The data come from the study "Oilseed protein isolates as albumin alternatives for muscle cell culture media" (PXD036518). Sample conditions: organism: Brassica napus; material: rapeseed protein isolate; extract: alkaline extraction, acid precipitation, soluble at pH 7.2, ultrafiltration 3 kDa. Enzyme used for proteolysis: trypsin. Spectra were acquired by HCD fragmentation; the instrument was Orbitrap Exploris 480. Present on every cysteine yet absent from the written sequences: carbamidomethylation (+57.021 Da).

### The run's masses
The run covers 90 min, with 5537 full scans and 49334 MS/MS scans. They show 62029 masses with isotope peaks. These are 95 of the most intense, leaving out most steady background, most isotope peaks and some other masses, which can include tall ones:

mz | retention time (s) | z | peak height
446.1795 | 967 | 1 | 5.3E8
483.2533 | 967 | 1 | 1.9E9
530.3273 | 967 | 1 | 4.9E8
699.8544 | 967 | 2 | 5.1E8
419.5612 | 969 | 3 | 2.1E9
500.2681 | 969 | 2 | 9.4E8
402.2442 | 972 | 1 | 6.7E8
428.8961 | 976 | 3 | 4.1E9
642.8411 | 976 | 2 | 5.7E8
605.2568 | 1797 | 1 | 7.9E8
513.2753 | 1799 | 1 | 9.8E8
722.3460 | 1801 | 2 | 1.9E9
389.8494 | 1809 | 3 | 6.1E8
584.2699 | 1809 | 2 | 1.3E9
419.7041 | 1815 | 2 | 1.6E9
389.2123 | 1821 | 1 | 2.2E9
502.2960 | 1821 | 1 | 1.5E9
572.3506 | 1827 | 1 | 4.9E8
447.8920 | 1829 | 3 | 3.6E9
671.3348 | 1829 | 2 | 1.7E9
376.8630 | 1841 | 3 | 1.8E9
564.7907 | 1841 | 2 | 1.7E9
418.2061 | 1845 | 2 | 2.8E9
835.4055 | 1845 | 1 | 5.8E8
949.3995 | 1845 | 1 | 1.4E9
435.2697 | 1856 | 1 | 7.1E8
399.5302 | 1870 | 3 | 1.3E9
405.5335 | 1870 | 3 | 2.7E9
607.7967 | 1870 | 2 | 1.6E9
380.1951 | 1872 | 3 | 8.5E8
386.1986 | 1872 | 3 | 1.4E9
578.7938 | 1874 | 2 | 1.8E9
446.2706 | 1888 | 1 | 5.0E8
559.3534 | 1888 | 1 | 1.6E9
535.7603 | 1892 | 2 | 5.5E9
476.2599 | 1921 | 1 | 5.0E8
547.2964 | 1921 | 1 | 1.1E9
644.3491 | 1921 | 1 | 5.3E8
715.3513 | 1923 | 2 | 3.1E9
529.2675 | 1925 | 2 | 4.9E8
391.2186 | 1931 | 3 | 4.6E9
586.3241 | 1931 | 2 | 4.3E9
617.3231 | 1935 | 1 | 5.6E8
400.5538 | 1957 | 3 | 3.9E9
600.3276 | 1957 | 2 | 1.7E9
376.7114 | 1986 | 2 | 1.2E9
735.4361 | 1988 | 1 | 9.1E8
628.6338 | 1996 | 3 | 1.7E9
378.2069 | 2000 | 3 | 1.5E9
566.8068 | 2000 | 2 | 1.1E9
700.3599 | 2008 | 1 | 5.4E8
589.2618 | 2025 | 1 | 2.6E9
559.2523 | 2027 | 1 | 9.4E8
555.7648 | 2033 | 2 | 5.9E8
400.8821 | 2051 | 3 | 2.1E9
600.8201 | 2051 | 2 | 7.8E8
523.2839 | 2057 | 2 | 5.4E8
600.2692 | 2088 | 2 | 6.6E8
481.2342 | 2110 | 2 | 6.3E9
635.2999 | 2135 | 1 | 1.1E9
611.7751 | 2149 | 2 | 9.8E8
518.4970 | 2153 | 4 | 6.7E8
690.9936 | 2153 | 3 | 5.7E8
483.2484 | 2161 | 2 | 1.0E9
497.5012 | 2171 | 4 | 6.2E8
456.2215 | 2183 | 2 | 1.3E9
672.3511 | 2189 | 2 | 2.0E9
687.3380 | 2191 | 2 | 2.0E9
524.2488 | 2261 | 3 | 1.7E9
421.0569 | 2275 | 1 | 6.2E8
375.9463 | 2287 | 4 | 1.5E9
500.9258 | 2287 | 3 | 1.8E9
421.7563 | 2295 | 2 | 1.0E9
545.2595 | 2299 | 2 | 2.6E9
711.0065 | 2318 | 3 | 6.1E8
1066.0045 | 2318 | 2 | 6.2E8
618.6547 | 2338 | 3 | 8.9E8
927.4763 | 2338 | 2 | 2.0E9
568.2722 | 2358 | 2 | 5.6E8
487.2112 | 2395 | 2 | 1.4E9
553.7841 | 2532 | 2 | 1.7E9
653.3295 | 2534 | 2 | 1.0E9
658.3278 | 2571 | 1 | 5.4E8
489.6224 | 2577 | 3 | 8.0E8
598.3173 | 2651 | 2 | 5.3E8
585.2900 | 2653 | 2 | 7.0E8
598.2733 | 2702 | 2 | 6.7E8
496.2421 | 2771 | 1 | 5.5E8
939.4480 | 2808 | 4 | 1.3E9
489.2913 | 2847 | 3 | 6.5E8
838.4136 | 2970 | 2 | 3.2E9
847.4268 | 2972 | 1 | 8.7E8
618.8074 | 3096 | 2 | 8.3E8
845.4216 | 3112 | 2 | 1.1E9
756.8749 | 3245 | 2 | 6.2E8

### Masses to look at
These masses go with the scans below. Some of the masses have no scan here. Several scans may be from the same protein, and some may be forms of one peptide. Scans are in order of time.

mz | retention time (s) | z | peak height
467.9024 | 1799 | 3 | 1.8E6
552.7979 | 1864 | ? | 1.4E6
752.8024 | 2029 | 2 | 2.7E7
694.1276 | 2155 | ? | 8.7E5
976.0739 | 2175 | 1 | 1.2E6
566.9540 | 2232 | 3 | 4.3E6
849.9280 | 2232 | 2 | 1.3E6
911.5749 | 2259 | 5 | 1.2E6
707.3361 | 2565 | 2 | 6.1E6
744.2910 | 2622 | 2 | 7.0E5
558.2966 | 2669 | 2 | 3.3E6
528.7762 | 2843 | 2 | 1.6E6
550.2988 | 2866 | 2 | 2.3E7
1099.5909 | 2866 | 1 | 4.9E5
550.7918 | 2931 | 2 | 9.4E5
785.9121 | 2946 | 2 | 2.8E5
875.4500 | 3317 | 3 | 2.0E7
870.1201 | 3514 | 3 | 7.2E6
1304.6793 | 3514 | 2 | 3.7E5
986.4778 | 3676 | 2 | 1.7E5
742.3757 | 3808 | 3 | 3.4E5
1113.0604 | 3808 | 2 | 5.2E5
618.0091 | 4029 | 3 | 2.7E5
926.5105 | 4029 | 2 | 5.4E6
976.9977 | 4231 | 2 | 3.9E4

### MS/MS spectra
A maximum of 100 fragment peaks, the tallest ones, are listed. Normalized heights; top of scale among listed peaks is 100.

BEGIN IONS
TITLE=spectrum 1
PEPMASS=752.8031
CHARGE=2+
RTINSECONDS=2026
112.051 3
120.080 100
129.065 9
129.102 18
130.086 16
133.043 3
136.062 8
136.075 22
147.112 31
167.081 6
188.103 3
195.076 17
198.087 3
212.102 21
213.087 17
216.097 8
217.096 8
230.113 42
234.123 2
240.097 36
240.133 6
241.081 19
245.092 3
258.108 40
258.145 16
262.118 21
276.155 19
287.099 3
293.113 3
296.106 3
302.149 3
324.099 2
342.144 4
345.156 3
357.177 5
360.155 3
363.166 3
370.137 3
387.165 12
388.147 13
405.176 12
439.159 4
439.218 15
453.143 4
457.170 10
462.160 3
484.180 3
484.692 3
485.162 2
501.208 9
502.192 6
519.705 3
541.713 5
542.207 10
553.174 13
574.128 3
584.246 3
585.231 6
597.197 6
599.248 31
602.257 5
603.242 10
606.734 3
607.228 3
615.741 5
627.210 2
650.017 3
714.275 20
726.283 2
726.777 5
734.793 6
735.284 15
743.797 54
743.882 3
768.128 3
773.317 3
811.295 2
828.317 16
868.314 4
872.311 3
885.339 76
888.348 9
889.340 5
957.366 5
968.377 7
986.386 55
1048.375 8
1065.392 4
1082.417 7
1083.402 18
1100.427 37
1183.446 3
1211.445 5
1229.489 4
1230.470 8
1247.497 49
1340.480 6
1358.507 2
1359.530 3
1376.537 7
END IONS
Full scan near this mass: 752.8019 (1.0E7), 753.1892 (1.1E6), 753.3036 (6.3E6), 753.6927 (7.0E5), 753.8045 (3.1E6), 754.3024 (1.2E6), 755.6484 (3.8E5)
Interpretation: QEFNTGNDCYEK
Certainty: near certain
Lower-ranked matches: none
Source protein: Myrosinase-associated protein (HID58_020627, A0ABQ8CU55)
Peak identities: 120.080 immonium F, 885.339 y7, 986.386 y8, 743.797 parent-H2O^2, 1247.497 y10, 230.113 a2, 258.108 b2, 1100.427 y9, 240.097 b2-H2O, 599.248 y4, 147.112 y1, 136.075 immonium Y, 262.118 int FN, 714.275 y5, 276.155 y2, 241.081 b2-NH3, 1083.402 y9-NH3, 129.102 y1-H2O, 258.145 y2-H2O, 828.317 y6, 130.086 y1-NH3, 439.218 y3, 388.147 b3-NH3, 553.174 int NDCY, 387.165 b3-H2O, 405.176 b3, 542.207 y9-NH3^2, 603.242 b5-NH3, 501.208 b4-H2O, 888.348 b8-H2O, 1048.375 b9-H2O, 216.097 int NT, 1230.470 y10-NH3, 968.377 y8-H2O, 1376.537 y11, 1082.417 y9-H2O, 1340.480 b11-H2O, 502.192 b4-NH3, 541.713 y9-H2O^2, 1211.445 b10-H2O, 615.741 y10-NH3^2, 602.257 b5-H2O, 868.314 y7-NH3, 1229.489 y10-H2O, 453.143 int CYE, 198.087 int NT-H2O, 133.043 immonium C(cam), 363.166 int FNT, 296.106 int CY-CO, 773.317 b7-H2O, 287.099 int GND, 293.113 int YE, 188.103 int NT-CO, 484.692 y8-H2O^2, 345.156 int FNT-H2O, 324.099 int CY, 234.123 int FN-CO, 811.295 y6-NH3

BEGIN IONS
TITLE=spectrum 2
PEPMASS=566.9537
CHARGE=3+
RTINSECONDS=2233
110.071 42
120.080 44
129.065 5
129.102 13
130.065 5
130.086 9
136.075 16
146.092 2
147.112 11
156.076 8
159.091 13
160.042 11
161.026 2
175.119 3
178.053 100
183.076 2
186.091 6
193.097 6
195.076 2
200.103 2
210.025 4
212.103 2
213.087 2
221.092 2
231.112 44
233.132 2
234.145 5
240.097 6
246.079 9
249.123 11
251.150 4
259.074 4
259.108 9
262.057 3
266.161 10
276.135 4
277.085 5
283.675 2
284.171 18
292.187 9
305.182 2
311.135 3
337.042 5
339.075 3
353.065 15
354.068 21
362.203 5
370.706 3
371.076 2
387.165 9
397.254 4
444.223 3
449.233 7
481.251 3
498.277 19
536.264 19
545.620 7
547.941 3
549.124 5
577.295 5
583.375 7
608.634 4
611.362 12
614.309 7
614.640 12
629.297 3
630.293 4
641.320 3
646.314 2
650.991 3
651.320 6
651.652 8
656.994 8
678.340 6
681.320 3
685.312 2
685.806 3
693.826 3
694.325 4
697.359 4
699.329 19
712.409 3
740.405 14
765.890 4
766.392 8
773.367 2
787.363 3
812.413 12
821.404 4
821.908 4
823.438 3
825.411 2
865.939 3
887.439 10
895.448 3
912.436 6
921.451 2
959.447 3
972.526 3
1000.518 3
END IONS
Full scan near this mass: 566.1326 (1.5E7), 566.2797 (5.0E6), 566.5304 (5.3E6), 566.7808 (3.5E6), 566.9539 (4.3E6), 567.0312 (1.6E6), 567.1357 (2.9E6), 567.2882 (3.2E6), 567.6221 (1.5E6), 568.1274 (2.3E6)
Interpretation: LRNNIEM(+15.99)LYSSGASK
Certainty: near certain
Lower-ranked matches: none
Source protein: Myrosinase-associated protein (HID58_020627, A0ABQ8CU55)
Peak identities: 699.329 y7, 536.264 y6, 498.277 b4, 136.075 immonium Y, 740.405 b6, 129.102 y1-H2O, 812.413 y8, 611.362 b5, 147.112 y1, 887.439 b7, 130.086 y1-NH3, 449.233 y5, 545.620 parent-CH4SO^3, 234.145 y2, 362.203 y4, 823.438 b7-CH4SO, 444.223 b7^2, 959.447 y9, 681.320 y7-H2O, 712.409 a6, 895.448 y9-CH4SO, 370.706 b6^2, 481.251 b4-NH3, 972.526 a8, 1000.518 b8, 305.182 y3

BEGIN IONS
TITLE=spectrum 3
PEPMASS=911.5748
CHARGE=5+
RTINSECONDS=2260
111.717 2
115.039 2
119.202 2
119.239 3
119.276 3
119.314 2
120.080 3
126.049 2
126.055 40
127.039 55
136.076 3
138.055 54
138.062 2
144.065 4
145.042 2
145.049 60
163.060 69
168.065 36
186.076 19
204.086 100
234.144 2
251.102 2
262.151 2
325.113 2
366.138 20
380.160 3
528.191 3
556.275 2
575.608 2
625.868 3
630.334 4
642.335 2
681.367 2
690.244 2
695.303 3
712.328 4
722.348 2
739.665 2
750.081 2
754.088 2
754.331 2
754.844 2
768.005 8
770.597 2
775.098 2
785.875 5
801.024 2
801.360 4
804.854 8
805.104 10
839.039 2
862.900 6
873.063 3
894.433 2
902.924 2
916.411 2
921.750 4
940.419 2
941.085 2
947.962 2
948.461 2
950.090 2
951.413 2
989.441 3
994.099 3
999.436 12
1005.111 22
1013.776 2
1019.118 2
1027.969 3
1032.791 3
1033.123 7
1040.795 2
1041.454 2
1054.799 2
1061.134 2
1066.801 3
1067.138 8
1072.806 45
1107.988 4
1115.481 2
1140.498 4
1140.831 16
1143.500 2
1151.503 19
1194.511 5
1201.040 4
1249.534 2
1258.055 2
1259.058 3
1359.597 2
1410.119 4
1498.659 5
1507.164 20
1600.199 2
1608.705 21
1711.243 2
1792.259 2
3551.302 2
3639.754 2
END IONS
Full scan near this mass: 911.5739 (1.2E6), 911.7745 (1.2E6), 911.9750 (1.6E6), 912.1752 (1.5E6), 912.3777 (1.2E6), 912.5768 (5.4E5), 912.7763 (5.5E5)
Interpretation: YSFTN(+1540.53)VSCCGIGSHNAFGCGRPNVHSK
Certainty: very likely
Lower-ranked matches: none
Source protein: Myrosinase-associated protein (HID58_020627, A0ABQ8CU55)
Peak identities: 204.086 oxonium HexNAc, 138.055 oxonium HexNAc fragment, 1072.806 Y1^3, 168.065 oxonium HexNAc-2H2O, 1005.111 Y0^3, 1608.705 Y1^2, 366.138 oxonium HexHexNAc, 1507.164 Y0^2, 186.076 oxonium HexNAc-H2O, 1151.503 y21^2, 805.104 Y1^4 13C, 804.854 Y1^4, 768.005 y21^3, 862.900 y16^2, 1194.511 Y3^3, 1201.040 y22^2, 1107.988 y20^2, 712.328 b6, 144.065 oxonium HexNAc fragment, 801.360 y22^3 13C, 1140.498 Y2^3, 921.750 y25^3, 120.080 immonium F, 528.191 oxonium Hex2HexNAc, 136.076 immonium Y, 695.303 b6-NH3, 380.160 b3-H2O, 1027.969 y19^2, 251.102 b2, 722.348 y13^2, 801.024 y22^3, 948.461 y18^2 13C, 1258.055 y23^2, 681.367 y6, 1249.534 y23-NH3^2, 839.039 y23^3, 754.088 Y0^4, 575.608 y16^3, 556.275 y10^2, 947.962 y18^2, 234.144 y2

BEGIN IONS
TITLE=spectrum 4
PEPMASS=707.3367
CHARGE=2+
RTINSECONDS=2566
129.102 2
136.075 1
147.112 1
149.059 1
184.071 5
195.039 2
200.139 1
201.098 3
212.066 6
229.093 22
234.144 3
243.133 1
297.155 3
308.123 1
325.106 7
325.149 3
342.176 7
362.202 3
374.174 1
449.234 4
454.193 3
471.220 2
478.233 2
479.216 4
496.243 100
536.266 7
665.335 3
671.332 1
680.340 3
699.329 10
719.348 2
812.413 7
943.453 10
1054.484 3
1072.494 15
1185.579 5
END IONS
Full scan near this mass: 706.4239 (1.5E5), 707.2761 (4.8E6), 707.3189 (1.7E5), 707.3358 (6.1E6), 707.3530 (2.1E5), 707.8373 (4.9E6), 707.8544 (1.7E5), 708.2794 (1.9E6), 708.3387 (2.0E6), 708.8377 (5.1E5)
Compared with scan 2, the neutral mass is about 285.18 Da lighter. Recurring here: that scan's y1, y2, y4, y5, y6, y7 and y8.
Interpretation: NNIEMLYSSGASK
Certainty: near certain
Lower-ranked matches: none
Source protein: Myrosinase-associated protein (HID58_020627, A0ABQ8CU55)
Peak identities: 229.093 b2, 1072.494 y10, 699.329 y7, 943.453 y9, 812.413 y8, 536.266 y6, 342.176 b3, 212.066 b2-NH3, 1185.579 y11, 449.234 y5, 325.149 b3-NH3, 1054.484 y10-H2O, 201.098 a2, 454.193 b4-NH3, 234.144 y2, 362.202 y4, 471.220 b4, 129.102 y1-H2O, 374.174 int IEM, 243.133 int IE, 136.075 immonium Y, 147.112 y1

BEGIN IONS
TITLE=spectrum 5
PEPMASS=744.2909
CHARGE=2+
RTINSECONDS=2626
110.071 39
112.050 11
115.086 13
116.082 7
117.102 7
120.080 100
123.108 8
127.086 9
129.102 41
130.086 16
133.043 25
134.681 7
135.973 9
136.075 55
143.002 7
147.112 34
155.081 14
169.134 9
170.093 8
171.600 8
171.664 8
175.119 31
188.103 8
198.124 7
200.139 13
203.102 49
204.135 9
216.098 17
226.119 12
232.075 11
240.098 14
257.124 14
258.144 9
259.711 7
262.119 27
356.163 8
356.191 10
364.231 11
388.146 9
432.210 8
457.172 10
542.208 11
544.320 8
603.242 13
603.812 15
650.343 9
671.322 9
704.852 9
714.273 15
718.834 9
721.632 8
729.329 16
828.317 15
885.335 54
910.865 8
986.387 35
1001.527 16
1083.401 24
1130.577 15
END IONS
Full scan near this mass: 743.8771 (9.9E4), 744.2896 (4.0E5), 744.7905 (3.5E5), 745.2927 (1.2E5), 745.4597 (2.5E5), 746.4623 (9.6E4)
Against scan 1, this peptide measures about 17.02 Da lighter. Recurring here: scan 1's y1, y5, y6, y7 and y8. Shifted by that mass: that scan's b3 to 388.146.
Interpretation: (-17.03)-QEFNTGNDCYEK
Certainty: near certain
Lower-ranked matches: none
Source protein: Myrosinase-associated protein (HID58_020627, A0ABQ8CU55)
Peak identities: 120.080 immonium F, 136.075 immonium Y, 885.335 y7, 129.102 y1-H2O, 986.387 y8, 147.112 y1, 133.043 immonium C(cam), 1083.401 y9-NH3, 130.086 y1-NH3, 828.317 y6, 714.273 y5, 603.242 b5, 542.208 y9-NH3^2, 258.144 y2-H2O, 388.146 b3

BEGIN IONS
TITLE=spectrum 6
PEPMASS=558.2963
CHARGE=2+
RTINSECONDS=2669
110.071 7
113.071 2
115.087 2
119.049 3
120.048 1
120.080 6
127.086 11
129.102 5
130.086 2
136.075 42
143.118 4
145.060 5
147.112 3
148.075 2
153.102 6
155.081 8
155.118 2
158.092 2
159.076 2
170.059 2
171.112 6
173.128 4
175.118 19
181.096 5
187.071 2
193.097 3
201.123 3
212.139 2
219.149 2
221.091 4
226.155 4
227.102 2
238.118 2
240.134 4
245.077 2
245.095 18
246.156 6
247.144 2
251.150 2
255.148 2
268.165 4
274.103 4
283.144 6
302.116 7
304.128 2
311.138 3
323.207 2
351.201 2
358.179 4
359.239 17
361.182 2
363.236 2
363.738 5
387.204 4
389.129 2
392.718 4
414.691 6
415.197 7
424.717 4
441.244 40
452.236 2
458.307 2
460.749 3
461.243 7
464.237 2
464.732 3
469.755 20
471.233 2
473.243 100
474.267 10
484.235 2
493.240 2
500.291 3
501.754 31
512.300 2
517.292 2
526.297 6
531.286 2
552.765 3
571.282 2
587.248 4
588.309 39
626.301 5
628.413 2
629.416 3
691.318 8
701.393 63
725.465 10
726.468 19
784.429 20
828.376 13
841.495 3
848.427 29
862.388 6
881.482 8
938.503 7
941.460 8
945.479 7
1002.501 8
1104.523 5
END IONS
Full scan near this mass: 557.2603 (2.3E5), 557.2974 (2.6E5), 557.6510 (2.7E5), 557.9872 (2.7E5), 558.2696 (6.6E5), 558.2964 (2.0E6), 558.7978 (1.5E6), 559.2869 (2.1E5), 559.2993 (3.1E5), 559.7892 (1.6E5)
Interpretation: LGPM(+15.99)LNDLAR
Certainty: near certain
Lower-ranked matches: none
Source protein: Myrosinase-associated protein (HID58_020627, A0ABQ8CU55)
Peak identities: 473.243 y8^2, 701.393 y6, 441.244 y8-CH4SO^2, 588.309 y5, 501.754 y9^2, 848.427 y7, 784.429 y7-CH4SO, 469.755 y9-CH4SO^2, 175.118 y1, 245.095 int PM(+15.99), 359.239 y3, 127.086 int GP-CO, 474.267 y4, 1002.501 y9, 881.482 y8-CH4SO, 155.081 int GP, 938.503 y9-CH4SO, 415.197 b4, 302.116 int GPM(+15.99), 945.479 y8, 153.102 b2-H2O, 171.112 b2, 246.156 y2, 526.297 parent-CH4SO^2, 143.118 a2, 392.718 y7-CH4SO^2, 387.204 a4, 424.717 y7^2, 587.248 int PM(+15.99)LND, 268.165 b3, 358.179 int PM(+15.99)L, 464.732 y8-NH3^2, 571.282 y5-NH3, 493.240 y9-NH3^2, 158.092 y1-NH3, 351.201 y6^2, 464.237 y8-H2O^2

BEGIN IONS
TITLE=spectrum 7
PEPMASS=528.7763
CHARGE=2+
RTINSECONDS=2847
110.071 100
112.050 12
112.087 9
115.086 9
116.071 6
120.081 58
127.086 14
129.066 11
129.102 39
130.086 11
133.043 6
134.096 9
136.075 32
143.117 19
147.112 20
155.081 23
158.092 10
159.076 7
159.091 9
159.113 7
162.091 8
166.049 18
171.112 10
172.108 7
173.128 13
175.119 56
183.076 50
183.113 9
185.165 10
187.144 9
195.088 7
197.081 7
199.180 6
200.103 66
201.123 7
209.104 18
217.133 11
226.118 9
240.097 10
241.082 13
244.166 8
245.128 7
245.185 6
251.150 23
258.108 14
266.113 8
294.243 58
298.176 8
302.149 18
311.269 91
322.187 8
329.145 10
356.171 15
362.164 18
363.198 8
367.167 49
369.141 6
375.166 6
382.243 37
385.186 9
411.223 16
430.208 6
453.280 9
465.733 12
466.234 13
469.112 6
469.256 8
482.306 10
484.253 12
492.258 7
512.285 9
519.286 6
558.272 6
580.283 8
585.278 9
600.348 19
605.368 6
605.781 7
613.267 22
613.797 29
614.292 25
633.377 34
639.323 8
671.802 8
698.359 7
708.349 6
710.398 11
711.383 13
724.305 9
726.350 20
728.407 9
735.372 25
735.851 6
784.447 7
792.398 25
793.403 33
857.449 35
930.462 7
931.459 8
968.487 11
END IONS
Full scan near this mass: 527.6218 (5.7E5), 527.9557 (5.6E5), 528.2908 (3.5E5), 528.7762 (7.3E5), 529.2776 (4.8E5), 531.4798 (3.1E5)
Interpretation: AQEQFAHLL
Certainty: near certain
Lower-ranked matches: none
Source protein: Myrosinase-associated protein (HID58_020627, A0ABQ8CU55)
Peak identities: 110.071 immonium H, 200.103 b2, 120.081 immonium F, 183.076 b2-NH3, 382.243 y3, 857.449 y7, 600.348 y5, 356.171 int FAH, 711.383 y6-NH3, 484.253 y8-H2O^2, 968.487 y8-NH3, 329.145 b3, 453.280 y4, 728.407 y6, 322.187 int AHL, 469.256 int FAHL, 172.108 a2, 245.185 y2

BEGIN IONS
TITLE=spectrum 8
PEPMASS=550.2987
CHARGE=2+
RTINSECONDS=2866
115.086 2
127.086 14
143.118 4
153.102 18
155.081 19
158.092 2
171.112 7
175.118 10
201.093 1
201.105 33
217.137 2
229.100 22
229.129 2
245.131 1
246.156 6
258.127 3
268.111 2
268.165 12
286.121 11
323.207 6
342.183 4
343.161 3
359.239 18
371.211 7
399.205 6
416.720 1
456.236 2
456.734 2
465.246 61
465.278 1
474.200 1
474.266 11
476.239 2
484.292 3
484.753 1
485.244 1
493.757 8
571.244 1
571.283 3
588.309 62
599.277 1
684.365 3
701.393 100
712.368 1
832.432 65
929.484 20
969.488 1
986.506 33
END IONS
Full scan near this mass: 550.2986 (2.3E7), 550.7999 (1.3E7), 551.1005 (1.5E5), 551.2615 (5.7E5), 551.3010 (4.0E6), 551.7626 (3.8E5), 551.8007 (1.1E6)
Against scan 6, the neutral mass is about 16.00 Da lighter. The peaks in common include that scan's b2, b3, y1, y2, y3, y4, y5 and y6. Shifted by that mass, divided by the ion's charge: scan 6's b4 to 399.205, y7 to 832.432, y7^2 to 416.720, y8 to 929.484, y8^2 to 465.246.
Interpretation: LGPMLNDLAR
Certainty: near certain
Lower-ranked matches: none
Source protein: Myrosinase-associated protein (HID58_020627, A0ABQ8CU55)
Peak identities: 701.393 y6, 832.432 y7, 588.309 y5, 465.246 y8^2, 201.105 int PM-CO, 986.506 y9, 229.100 int PM, 929.484 y8, 155.081 int GP, 359.239 y3, 153.102 b2-H2O, 127.086 int GP-CO, 268.165 b3, 474.266 y4, 286.121 int GPM, 175.118 y1, 493.757 y9^2, 171.112 b2, 371.211 a4, 399.205 b4, 246.156 y2, 143.118 a2, 342.183 int PML, 343.161 int LND, 684.365 y6-NH3, 571.283 y5-NH3, 217.137 int ML-CO, 456.734 y8-NH3^2, 456.236 y8-H2O^2, 158.092 y1-NH3, 229.129 y2-NH3, 484.753 y9-H2O^2, 485.244 y9-NH3^2, 245.131 int ML, 416.720 y7^2, 969.488 y9-NH3, 474.200 int MLND

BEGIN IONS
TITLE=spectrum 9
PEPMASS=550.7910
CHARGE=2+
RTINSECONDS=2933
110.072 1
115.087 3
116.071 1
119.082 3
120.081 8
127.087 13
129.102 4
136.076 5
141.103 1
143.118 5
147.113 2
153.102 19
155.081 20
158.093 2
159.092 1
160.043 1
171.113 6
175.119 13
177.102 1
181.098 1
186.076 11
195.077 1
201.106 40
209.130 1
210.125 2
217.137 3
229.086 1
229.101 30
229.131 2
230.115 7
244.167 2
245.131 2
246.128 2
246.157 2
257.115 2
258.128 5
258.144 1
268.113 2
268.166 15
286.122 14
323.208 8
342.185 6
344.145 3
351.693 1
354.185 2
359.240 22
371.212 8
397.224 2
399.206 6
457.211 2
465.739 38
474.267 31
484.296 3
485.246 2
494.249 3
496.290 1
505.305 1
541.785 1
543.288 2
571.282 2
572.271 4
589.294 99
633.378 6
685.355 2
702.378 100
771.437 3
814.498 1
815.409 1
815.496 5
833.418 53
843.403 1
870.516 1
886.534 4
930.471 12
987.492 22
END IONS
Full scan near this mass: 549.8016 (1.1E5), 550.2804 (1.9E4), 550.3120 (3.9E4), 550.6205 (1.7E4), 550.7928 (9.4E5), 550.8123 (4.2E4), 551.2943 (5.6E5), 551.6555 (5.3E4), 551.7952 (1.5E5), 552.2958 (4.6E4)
Compared with scan 8, this peptide measures about 0.98 Da heavier. Shared peaks include that scan's b2, b3, b4, y1, y2, y3 and y4. Shifted by that mass, divided by the ion's charge: that scan's y5 to 589.294, y6 to 702.378, y7 to 833.418, y8 to 930.471, y8^2 to 465.739.
Interpretation: LGPMLN(+0.98)DLAR
Certainty: near certain
Lower-ranked matches: none
Source protein: Myrosinase-associated protein (HID58_020627, A0ABQ8CU55)
Peak identities: 702.378 y6, 589.294 y5, 833.418 y7, 201.106 int PM-CO, 465.739 y8^2, 474.267 y4, 229.101 int PM, 987.492 y9, 359.240 y3, 155.081 int GP, 153.102 b2-H2O, 268.166 b3, 286.122 int GPM, 175.119 y1, 127.087 int GP-CO, 930.471 y8, 371.212 a4, 342.185 int PML, 399.206 b4, 171.113 b2, 143.118 a2, 572.271 y5-NH3, 494.249 y9^2, 217.137 int ML-CO, 344.145 int LN(+0.98)D, 246.157 y2, 485.246 y9-H2O^2, 685.355 y6-NH3, 457.211 int PMLN(+0.98), 158.093 y1-NH3, 571.282 y5-H2O, 229.131 y2-NH3, 245.131 int ML, 541.785 parent-H2O^2, 351.693 y6^2, 815.409 y7-H2O

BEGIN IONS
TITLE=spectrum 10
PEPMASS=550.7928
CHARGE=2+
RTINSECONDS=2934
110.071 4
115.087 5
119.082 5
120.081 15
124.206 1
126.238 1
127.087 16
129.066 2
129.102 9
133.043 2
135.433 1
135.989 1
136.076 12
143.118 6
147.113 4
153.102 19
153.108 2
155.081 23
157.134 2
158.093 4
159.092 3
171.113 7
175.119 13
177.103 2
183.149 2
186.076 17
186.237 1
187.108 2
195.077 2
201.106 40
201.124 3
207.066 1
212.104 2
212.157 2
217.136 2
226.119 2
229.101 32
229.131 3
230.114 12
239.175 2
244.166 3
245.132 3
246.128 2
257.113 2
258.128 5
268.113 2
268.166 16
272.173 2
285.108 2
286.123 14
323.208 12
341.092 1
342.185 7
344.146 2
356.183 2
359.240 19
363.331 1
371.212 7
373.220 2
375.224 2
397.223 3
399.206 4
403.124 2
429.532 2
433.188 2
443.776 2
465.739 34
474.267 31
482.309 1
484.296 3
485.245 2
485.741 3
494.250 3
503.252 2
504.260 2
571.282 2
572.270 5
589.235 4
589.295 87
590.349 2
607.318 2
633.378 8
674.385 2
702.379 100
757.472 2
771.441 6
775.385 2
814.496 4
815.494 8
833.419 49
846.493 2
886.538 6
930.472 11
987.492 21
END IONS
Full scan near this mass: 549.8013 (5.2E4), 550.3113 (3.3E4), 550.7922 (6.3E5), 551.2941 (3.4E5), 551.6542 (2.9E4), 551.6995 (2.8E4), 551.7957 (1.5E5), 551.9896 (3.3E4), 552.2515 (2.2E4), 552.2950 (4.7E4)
The same precursor as scan 9 and at about the same time. Shared peaks include that scan's y4, y5, y6, y7, y8, y8^2, y9 and y9^2.
Interpretation: LGPMLN(+0.98)DLAR
Certainty: near certain
Lower-ranked matches: none
Source protein: Myrosinase-associated protein (HID58_020627, A0ABQ8CU55)
Peak identities: 702.379 y6, 589.295 y5, 833.419 y7, 201.106 int PM-CO, 465.739 y8^2, 229.101 int PM, 474.267 y4, 155.081 int GP, 987.492 y9, 153.102 b2-H2O, 359.240 y3, 127.087 int GP-CO, 268.166 b3, 286.123 int GPM, 175.119 y1, 930.472 y8, 371.212 a4, 171.113 b2, 342.185 int PML, 143.118 a2, 572.270 y5-NH3, 399.206 b4, 158.093 y1-NH3, 229.131 y2-NH3, 245.132 int ML, 494.250 y9^2, 485.741 y9-NH3^2, 485.245 y9-H2O^2, 217.136 int ML-CO, 571.282 y5-H2O, 344.146 int LN(+0.98)D

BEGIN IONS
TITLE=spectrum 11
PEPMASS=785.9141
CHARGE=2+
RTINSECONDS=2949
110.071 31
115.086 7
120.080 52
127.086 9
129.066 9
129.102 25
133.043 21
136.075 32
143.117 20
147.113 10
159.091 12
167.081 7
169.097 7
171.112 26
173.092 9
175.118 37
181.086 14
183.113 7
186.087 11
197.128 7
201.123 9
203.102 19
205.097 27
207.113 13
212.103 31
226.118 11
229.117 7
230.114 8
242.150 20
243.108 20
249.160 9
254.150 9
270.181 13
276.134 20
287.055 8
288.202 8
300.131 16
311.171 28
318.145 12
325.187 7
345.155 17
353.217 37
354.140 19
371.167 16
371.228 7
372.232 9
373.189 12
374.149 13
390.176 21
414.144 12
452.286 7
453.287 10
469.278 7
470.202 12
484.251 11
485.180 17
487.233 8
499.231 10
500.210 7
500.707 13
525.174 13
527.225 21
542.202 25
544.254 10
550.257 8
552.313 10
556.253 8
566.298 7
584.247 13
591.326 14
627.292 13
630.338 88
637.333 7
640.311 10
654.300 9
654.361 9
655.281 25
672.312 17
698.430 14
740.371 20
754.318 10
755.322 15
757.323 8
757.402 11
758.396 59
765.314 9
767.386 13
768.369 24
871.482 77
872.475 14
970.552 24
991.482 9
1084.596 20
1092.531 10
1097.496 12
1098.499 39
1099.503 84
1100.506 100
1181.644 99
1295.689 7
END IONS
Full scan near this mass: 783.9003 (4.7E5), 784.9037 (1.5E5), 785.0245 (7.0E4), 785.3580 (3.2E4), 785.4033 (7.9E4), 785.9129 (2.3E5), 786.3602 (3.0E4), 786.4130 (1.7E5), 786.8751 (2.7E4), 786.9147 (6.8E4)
Interpretation: FGANPNVIQPMNIR
Certainty: near certain
Lower-ranked matches: none
Source protein: Myrosinase-associated protein (HID58_020627, A0ABQ8CU55)
Peak identities: 1181.644 y10, 630.338 y5, 871.482 y7, 758.396 y6, 120.080 immonium F, 175.118 y1, 311.171 int PNV, 205.097 b2, 970.552 y8, 390.176 b4, 276.134 b3, 243.108 int GAN, 1084.596 y9, 591.326 y10^2, 584.247 b6-NH3, 470.202 b5-NH3, 552.313 int PNVIQ, 288.202 y2, 487.233 b5, 1295.689 y11

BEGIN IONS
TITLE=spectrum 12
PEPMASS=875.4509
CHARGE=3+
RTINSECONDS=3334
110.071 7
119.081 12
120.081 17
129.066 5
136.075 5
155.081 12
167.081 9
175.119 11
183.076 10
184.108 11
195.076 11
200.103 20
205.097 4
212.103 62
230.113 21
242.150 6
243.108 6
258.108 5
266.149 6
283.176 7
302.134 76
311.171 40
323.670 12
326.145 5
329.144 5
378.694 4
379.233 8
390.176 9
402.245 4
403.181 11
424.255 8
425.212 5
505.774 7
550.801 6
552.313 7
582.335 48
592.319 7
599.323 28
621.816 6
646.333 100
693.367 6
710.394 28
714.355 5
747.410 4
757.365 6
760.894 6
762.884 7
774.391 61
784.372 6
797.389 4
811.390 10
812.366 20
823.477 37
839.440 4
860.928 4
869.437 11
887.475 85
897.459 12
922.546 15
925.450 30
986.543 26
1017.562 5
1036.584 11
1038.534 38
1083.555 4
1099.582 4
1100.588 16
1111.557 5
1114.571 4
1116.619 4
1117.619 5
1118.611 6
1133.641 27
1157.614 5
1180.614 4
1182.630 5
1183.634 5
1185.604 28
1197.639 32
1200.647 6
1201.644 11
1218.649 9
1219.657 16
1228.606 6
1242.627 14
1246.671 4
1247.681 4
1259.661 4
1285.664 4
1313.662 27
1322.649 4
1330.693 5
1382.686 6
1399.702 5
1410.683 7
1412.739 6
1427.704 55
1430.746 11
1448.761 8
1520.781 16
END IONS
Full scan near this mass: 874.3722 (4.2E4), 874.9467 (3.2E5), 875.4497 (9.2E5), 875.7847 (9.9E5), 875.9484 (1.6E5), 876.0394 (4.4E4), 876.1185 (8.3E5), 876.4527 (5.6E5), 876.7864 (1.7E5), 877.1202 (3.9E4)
Interpretation: AQEQFAHLLFGANPNVIQPM(+15.99)NIR
Certainty: near certain
Lower-ranked matches: none
Source protein: Myrosinase-associated protein (HID58_020627, A0ABQ8CU55)
Peak identities: 646.333 y5, 887.475 y7, 212.103 int NP, 774.391 y6, 1427.704 b13, 582.335 y5-CH4SO, 311.171 int PNV, 1038.534 b9, 823.477 y7-CH4SO, 1197.639 y10, 925.450 b8, 1185.604 b10, 710.394 y6-CH4SO, 599.323 y10^2, 1313.662 b12, 1133.641 y10-CH4SO, 986.543 y8, 230.113 int QE-CO, 200.103 b2, 812.366 b7, 120.081 immonium F, 1100.588 y9, 922.546 y8-CH4SO, 1242.627 b11, 897.459 a8, 323.670 y5^2, 184.108 int NP-CO, 175.119 y1, 869.437 b16^2, 1036.584 y9-CH4SO, 811.390 b15-NH3^2, 183.076 b2-NH3, 390.176 int FGAN, 424.255 int PNVI, 110.071 immonium H, 552.313 int PNVIQ, 762.884 b14^2, 1410.683 b13-NH3, 757.365 y6-NH3, 784.372 a7, 621.816 b11^2, 243.108 int GAN, 550.801 y9^2, 242.150 int IQ, 258.108 int QE, 714.355 b13^2, 1399.702 a13, 129.066 int GA, 326.145 int NPN, 1157.614 a10, 329.144 b3, 425.212 int NPNV, 1083.555 y9-NH3, 402.245 y3, 1180.614 y10-NH3, 1247.681 y11-CH4SO, 205.097 int FG, 860.928 b16-NH3^2, 1285.664 a12

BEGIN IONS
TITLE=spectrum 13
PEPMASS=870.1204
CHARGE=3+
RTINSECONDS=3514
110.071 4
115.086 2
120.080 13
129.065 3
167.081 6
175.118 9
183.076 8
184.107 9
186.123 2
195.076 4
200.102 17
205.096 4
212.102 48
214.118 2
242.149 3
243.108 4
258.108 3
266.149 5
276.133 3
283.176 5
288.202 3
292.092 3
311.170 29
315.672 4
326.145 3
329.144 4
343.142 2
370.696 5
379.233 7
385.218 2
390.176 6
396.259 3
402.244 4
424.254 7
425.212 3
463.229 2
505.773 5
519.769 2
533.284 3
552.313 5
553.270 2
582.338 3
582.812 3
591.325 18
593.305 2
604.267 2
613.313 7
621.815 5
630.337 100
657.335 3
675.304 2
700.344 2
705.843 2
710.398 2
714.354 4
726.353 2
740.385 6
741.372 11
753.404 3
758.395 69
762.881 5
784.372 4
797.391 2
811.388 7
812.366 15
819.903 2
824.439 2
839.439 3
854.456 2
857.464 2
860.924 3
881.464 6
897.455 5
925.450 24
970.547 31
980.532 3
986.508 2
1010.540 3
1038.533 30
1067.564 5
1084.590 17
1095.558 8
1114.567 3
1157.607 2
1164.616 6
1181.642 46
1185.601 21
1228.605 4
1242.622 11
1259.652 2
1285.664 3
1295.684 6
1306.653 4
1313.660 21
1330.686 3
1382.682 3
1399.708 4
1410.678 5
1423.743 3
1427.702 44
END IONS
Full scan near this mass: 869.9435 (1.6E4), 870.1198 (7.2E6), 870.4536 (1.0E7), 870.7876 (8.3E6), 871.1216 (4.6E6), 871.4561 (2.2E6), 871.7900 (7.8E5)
Compared with scan 12, the neutral mass is about 15.99 Da lighter. Shared peaks include that scan's b11, b11^2, b12, b13, b13^2, b14^2, y1 and y3. Moved by the same mass, divided by the ion's charge: that scan's y5 to 630.337, y5^2 to 315.672, y6 to 758.395, y8 to 970.547, y9 to 1084.590.
Interpretation: AQEQFAHLLFGANPNVIQPMNIR
Certainty: near certain
Lower-ranked matches: none
Source protein: Myrosinase-associated protein (HID58_020627, A0ABQ8CU55)
Peak identities: 630.337 y5, 758.395 y6, 212.102 int NP, 1181.642 y10, 1427.702 b13, 970.547 y8, 1038.533 b9, 311.170 int PNV, 925.450 b8, 1313.660 b12, 1185.601 b10, 591.325 y10^2, 1084.590 y9, 200.102 b2, 812.366 b7, 120.080 immonium F, 1242.622 b11, 741.372 y6-NH3, 175.118 y1, 184.107 int NP-CO, 183.076 b2-NH3, 811.388 b15-NH3^2, 613.313 y5-NH3, 424.254 int PNVI, 1295.684 y11, 390.176 int FGAN, 1164.616 y10-NH3, 762.881 b14^2, 552.313 int PNVIQ, 1410.678 b13-NH3, 897.455 a8, 621.815 b11^2, 1067.564 y9-NH3, 784.372 a7, 1399.708 a13, 402.244 y3, 329.144 b3, 714.354 b13^2, 243.108 int GAN, 110.071 immonium H, 205.096 int FG, 315.672 y5^2, 326.145 int NPN, 242.149 int IQ, 533.284 y4, 425.212 int NPNV, 288.202 y2, 657.335 b12^2, 258.108 int QE, 129.065 int GA, 860.924 b16-NH3^2, 1285.664 a12, 582.812 y10-NH3^2, 1423.743 y13, 276.133 int QF, 1010.540 a9, 1157.607 a10, 463.229 b8^2, 343.142 int PMN, 854.456 y7-NH3, 819.903 b15^2, 593.305 b10^2, 705.843 b13-NH3^2, 604.267 b5, 675.304 b6, 385.218 y3-NH3, 214.118 int NV, 519.769 b9^2, 186.123 int NV-CO

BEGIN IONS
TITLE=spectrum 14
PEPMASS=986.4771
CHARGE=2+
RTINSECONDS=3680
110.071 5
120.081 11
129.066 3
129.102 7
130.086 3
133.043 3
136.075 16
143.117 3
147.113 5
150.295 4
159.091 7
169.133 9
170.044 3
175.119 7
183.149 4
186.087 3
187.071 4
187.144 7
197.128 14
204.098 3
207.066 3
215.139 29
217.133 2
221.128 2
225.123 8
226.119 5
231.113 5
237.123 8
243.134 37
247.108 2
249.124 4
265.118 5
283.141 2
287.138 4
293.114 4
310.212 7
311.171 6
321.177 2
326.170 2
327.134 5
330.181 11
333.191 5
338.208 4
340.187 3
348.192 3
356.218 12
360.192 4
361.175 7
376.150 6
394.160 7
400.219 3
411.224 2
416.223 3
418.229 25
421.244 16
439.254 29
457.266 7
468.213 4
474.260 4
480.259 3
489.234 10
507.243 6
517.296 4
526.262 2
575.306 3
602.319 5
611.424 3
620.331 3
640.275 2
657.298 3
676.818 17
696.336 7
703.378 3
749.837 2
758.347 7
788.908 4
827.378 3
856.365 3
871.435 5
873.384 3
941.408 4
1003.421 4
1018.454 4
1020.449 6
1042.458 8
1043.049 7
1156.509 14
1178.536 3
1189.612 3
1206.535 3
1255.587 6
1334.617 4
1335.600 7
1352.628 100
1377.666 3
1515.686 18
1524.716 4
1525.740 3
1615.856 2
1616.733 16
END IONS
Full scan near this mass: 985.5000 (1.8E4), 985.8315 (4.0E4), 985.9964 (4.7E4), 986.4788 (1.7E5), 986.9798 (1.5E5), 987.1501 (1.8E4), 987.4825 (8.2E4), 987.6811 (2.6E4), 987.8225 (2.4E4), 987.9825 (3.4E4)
Interpretation: ELITYPVNTNMSEFWK
Certainty: near certain
Lower-ranked matches: none
Source protein: Myrosinase-associated protein (HID58_020627, A0ABQ8CU55)
Peak identities: 1352.628 y11, 243.134 b2, 439.254 b4-H2O, 215.139 a2, 1515.686 y12, 676.818 y11^2, 1616.733 y13, 136.075 immonium Y, 197.128 int PV, 1156.509 y9, 356.218 b3, 120.081 immonium F, 169.133 int PV-CO, 225.123 b2-H2O, 1042.458 y8, 237.123 int TY-CO, 159.091 immonium W, 457.266 b4, 758.347 y12^2, 129.102 y1-H2O, 1335.600 y11-NH3, 696.336 y5, 1255.587 y10, 311.171 int PVN, 602.319 b5-H2O, 147.113 y1, 333.191 y2, 265.118 int TY, 338.208 b3-H2O, 1334.617 y11-H2O, 360.192 int YPV, 941.408 y7, 480.259 y3, 657.298 int PVNTNM, 130.086 y1-NH3, 827.378 y6, 620.331 b5, 526.262 int PVNTN, 247.108 int TY-H2O, 749.837 y12-NH3^2
Apparently also in the isolation window: FTVVFDTGSSNLWVPSSK, 2+, precursor 986.00. Ions: 249.124 b2, 321.177 y3, 348.192 b3, 418.229 y4, 517.296 y5, 703.378 y6, 1377.666 y13

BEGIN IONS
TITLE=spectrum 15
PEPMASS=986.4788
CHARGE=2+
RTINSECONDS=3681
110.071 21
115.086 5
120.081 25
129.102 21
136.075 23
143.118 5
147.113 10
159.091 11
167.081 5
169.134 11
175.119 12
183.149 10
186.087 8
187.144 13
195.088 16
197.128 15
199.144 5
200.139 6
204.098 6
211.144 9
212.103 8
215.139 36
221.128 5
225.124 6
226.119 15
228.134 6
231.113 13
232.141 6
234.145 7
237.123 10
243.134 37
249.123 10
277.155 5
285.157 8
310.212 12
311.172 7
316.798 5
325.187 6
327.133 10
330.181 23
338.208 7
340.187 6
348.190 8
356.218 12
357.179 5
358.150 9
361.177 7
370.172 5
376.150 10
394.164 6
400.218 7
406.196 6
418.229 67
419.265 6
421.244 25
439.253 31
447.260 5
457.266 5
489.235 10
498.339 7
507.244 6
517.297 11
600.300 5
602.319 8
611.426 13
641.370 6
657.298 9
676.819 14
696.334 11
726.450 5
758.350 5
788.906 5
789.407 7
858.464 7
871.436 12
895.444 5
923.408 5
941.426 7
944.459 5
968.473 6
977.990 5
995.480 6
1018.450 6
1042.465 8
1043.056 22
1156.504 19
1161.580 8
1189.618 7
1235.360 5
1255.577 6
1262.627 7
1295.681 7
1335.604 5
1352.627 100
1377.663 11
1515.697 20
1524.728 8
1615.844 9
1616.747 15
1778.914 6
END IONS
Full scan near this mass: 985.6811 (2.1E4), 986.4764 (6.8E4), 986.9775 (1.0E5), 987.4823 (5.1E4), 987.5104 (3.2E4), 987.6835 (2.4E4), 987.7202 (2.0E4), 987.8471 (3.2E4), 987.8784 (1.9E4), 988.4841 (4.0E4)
Same precursor as scan 14 and at about the same time. Recurring here: scan 14's y8, y9, y10, y11, y11^2, y12, y12^2 and y13.
Interpretation: ELITYPVNTNMSEFWK
Certainty: near certain
Lower-ranked matches: none
Source protein: Myrosinase-associated protein (HID58_020627, A0ABQ8CU55)
Peak identities: 1352.627 y11, 243.134 b2, 215.139 a2, 439.253 b4-H2O, 120.081 immonium F, 136.075 immonium Y, 129.102 y1-H2O, 1515.697 y12, 1156.504 y9, 1616.747 y13, 676.819 y11^2, 356.218 b3, 159.091 immonium W, 696.334 y5, 147.113 y1, 657.298 int PVNTNM, 1042.465 y8, 602.319 b5-H2O, 311.172 int PVN, 941.426 y7, 338.208 b3-H2O, 225.124 b2-H2O, 1255.577 y10, 923.408 y7-H2O, 457.266 b4, 1335.604 y11-NH3, 758.350 y12^2
Apparently also in the isolation window: FTVVFDTGSSNLWVPSSK, 2+, precursor 986.00. Ions: 234.145 y2, 249.123 b2, 348.190 b3, 418.229 y4, 447.260 b4, 517.297 y5, 1377.663 y13, 1524.728 y14

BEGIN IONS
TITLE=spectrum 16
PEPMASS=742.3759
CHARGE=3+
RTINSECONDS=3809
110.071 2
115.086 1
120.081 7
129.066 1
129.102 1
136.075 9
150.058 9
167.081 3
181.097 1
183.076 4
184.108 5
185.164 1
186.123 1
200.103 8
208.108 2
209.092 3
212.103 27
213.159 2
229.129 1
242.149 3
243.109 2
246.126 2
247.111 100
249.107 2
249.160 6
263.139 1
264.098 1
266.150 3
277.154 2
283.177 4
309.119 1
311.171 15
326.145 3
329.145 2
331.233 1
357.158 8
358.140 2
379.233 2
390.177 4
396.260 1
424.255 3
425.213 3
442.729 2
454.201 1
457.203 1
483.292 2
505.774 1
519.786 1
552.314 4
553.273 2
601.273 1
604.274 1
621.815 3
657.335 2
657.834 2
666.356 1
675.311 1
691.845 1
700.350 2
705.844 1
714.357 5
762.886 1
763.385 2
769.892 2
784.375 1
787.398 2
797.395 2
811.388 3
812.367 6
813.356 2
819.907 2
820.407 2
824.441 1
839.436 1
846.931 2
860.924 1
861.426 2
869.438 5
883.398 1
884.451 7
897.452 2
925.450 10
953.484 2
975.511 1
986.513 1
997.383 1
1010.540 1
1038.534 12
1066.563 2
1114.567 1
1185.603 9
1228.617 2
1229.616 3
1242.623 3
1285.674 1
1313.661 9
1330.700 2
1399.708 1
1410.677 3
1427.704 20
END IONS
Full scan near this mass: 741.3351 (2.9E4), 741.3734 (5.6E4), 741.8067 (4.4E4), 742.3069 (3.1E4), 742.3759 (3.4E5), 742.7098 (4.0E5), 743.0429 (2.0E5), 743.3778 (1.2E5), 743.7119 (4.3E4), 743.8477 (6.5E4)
Against scan 13, this peptide measures about 383.23 Da lighter. Shared peaks include scan 13's b11, b11^2, b12, b12^2, b13, b13^2, b14^2 and b15^2. Moved by the same mass: that scan's y5 to 247.111 (y2 here).
Interpretation: AQEQFAHLLFGANPNVIQPM
Certainty: near certain
Lower-ranked matches: none
Source protein: Myrosinase-associated protein (HID58_020627, A0ABQ8CU55)
Peak identities: 247.111 y2, 212.103 int NP, 1427.704 b13, 311.171 int PNV, 1038.534 b9, 925.450 b8, 1313.661 b12, 1185.603 b10, 150.058 y1, 200.103 b2, 357.158 y3-H2O, 120.081 immonium F, 812.367 b7, 869.438 b16^2, 184.108 int NP-CO, 714.357 b13^2, 552.314 int PNVIQ, 183.076 b2-NH3, 390.177 int FGAN, 1242.623 b11, 621.815 b11^2, 811.388 b15-NH3^2, 424.255 int PNVI, 242.149 int IQ, 1410.677 b13-NH3, 425.213 int NPNV, 326.145 int NPN, 243.109 int GAN, 358.140 y3-NH3, 897.452 a8, 820.407 b15^2 13C, 110.071 immonium H, 819.907 b15^2, 213.159 int VI, 763.385 b14^2 13C, 657.834 b12^2 13C, 861.426 b16-NH3^2 13C, 657.335 b12^2, 329.145 b3, 705.844 b13-NH3^2, 762.886 b14^2, 185.164 int VI-CO, 675.311 b6, 129.066 int GA, 1010.540 a9, 860.924 b16-NH3^2, 604.274 b5, 1285.674 a12, 1399.708 a13, 784.375 a7, 457.203 b4

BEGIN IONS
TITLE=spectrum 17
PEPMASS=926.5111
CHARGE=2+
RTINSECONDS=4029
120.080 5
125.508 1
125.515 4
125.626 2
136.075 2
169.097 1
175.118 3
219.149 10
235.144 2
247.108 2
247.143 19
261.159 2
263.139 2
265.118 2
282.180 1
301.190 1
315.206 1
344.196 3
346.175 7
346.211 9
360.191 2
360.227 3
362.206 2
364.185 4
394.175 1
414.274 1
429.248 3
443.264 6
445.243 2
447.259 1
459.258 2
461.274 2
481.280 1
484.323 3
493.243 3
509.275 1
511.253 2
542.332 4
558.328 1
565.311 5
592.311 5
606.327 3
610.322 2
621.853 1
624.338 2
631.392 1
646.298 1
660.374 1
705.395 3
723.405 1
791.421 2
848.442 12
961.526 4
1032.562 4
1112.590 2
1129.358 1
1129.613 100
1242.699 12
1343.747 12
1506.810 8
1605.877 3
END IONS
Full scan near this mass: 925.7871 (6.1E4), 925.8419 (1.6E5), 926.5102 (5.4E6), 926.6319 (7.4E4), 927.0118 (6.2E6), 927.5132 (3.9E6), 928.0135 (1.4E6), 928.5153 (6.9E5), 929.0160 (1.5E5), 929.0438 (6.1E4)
Interpretation: FVVYTLPALGCFPIVR
Certainty: near certain
Lower-ranked matches: none
Source protein: Myrosinase-associated protein (HID58_020627, A0ABQ8CU55)
Peak identities: 1129.613 y10, 247.143 b2, 1343.747 y12, 1242.699 y11, 848.442 y7, 219.149 a2, 346.211 b3, 1506.810 y13, 346.175 int VYT-H2O, 120.080 immonium F, 565.311 y10^2, 592.311 b5-H2O, 961.526 y8, 1032.562 y9, 364.185 int VYT, 484.323 y4, 705.395 b6-H2O, 1605.877 y14, 175.118 y1, 247.108 int YT-H2O, 263.139 int VY, 610.322 b5, 136.075 immonium Y, 1112.590 y10-NH3, 235.144 int VY-CO, 791.421 y6, 362.206 int VVY, 265.118 int YT, 631.392 y5, 169.097 int PA, 509.275 b4, 481.280 a4, 282.180 int LPA, 723.405 b6, 621.853 y11^2, 646.298 int PALGCF

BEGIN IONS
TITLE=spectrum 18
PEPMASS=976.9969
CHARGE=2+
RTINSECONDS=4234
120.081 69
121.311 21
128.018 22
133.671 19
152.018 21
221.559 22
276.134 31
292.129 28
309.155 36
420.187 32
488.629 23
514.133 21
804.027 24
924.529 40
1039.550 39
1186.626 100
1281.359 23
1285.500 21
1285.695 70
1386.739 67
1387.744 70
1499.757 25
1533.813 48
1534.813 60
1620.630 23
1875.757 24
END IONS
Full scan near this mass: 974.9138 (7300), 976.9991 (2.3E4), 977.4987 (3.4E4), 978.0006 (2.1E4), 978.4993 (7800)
Interpretation: SGFQFTVFDFYNVILR
Certainty: very likely
Lower-ranked matches: none
Source protein: Myrosinase-associated protein (HID58_020627, A0ABQ8CU55)
Peak identities: 1186.626 y9, 1285.695 y10, 1387.744 y11 13C, 120.081 immonium F, 1386.739 y11, 1534.813 y12 13C, 1533.813 y12, 924.529 y7, 1039.550 y8, 420.187 b4, 276.134 int FQ, 292.129 b3

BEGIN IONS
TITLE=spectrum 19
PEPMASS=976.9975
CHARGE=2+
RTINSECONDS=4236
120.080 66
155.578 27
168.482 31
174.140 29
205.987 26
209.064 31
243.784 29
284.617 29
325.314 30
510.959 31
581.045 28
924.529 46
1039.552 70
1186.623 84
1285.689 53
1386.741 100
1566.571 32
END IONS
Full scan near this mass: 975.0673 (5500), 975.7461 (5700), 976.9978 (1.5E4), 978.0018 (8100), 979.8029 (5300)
The same precursor as scan 18 and at about the same time. Shared peaks include scan 18's y7, y8, y9, y10 and y11.
Interpretation: SGFQFTVFDFYNVILR
Certainty: very likely
Lower-ranked matches: none
Source protein: Myrosinase-associated protein (HID58_020627, A0ABQ8CU55)
Peak identities: 1386.741 y11, 1186.623 y9, 1039.552 y8, 120.080 immonium F, 1285.689 y10, 924.529 y7

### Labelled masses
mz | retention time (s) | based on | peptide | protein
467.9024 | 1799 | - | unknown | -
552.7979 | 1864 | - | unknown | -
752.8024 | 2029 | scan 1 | QEFNTGNDCYEK | Myrosinase-associated protein (A0ABQ8CU55)
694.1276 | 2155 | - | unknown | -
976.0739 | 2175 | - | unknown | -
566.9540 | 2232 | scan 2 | LRNNIEM(+15.99)LYSSGASK | Myrosinase-associated protein (A0ABQ8CU55)
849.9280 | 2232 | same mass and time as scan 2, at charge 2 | LRNNIEM(+15.99)LYSSGASK | Myrosinase-associated protein (A0ABQ8CU55)
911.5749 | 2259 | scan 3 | YSFTN(+1540.53)VSCCGIGSHNAFGCGRPNVHSK | Myrosinase-associated protein (A0ABQ8CU55)
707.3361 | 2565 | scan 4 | NNIEMLYSSGASK | Myrosinase-associated protein (A0ABQ8CU55)
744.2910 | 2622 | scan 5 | (-17.03)-QEFNTGNDCYEK | Myrosinase-associated protein (A0ABQ8CU55)
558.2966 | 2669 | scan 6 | LGPM(+15.99)LNDLAR | Myrosinase-associated protein (A0ABQ8CU55)
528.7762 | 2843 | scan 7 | AQEQFAHLL | Myrosinase-associated protein (A0ABQ8CU55)
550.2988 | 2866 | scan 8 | LGPMLNDLAR | Myrosinase-associated protein (A0ABQ8CU55)
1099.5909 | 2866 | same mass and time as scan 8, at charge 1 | LGPMLNDLAR | Myrosinase-associated protein (A0ABQ8CU55)
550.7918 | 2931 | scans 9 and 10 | LGPMLN(+0.98)DLAR | Myrosinase-associated protein (A0ABQ8CU55)
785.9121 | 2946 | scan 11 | FGANPNVIQPMNIR | Myrosinase-associated protein (A0ABQ8CU55)
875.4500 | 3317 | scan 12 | AQEQFAHLLFGANPNVIQPM(+15.99)NIR | Myrosinase-associated protein (A0ABQ8CU55)
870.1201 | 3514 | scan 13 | AQEQFAHLLFGANPNVIQPMNIR | Myrosinase-associated protein (A0ABQ8CU55)
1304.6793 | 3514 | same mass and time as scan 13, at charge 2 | AQEQFAHLLFGANPNVIQPMNIR | Myrosinase-associated protein (A0ABQ8CU55)
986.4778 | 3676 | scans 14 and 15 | ELITYPVNTNMSEFWK | Myrosinase-associated protein (A0ABQ8CU55)
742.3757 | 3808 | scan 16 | AQEQFAHLLFGANPNVIQPM | Myrosinase-associated protein (A0ABQ8CU55)
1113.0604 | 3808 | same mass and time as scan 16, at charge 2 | AQEQFAHLLFGANPNVIQPM | Myrosinase-associated protein (A0ABQ8CU55)
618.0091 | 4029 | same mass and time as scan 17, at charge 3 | FVVYTLPALGCFPIVR | Myrosinase-associated protein (A0ABQ8CU55)
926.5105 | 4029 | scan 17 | FVVYTLPALGCFPIVR | Myrosinase-associated protein (A0ABQ8CU55)
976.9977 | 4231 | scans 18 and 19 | SGFQFTVFDFYNVILR | Myrosinase-associated protein (A0ABQ8CU55)

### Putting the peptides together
- Scans 1, 2, 3, 4, 5, 6, 7, 8, 9, 10, 11, 12, 13, 14, 15, 16, 17, 18 and 19: 12 peptides of Myrosinase-associated protein (HID58_020627, A0ABQ8CU55). These scans cover residues 204-246, 258-267, 270-285, 295-321 and 341-379 of its 400 residues.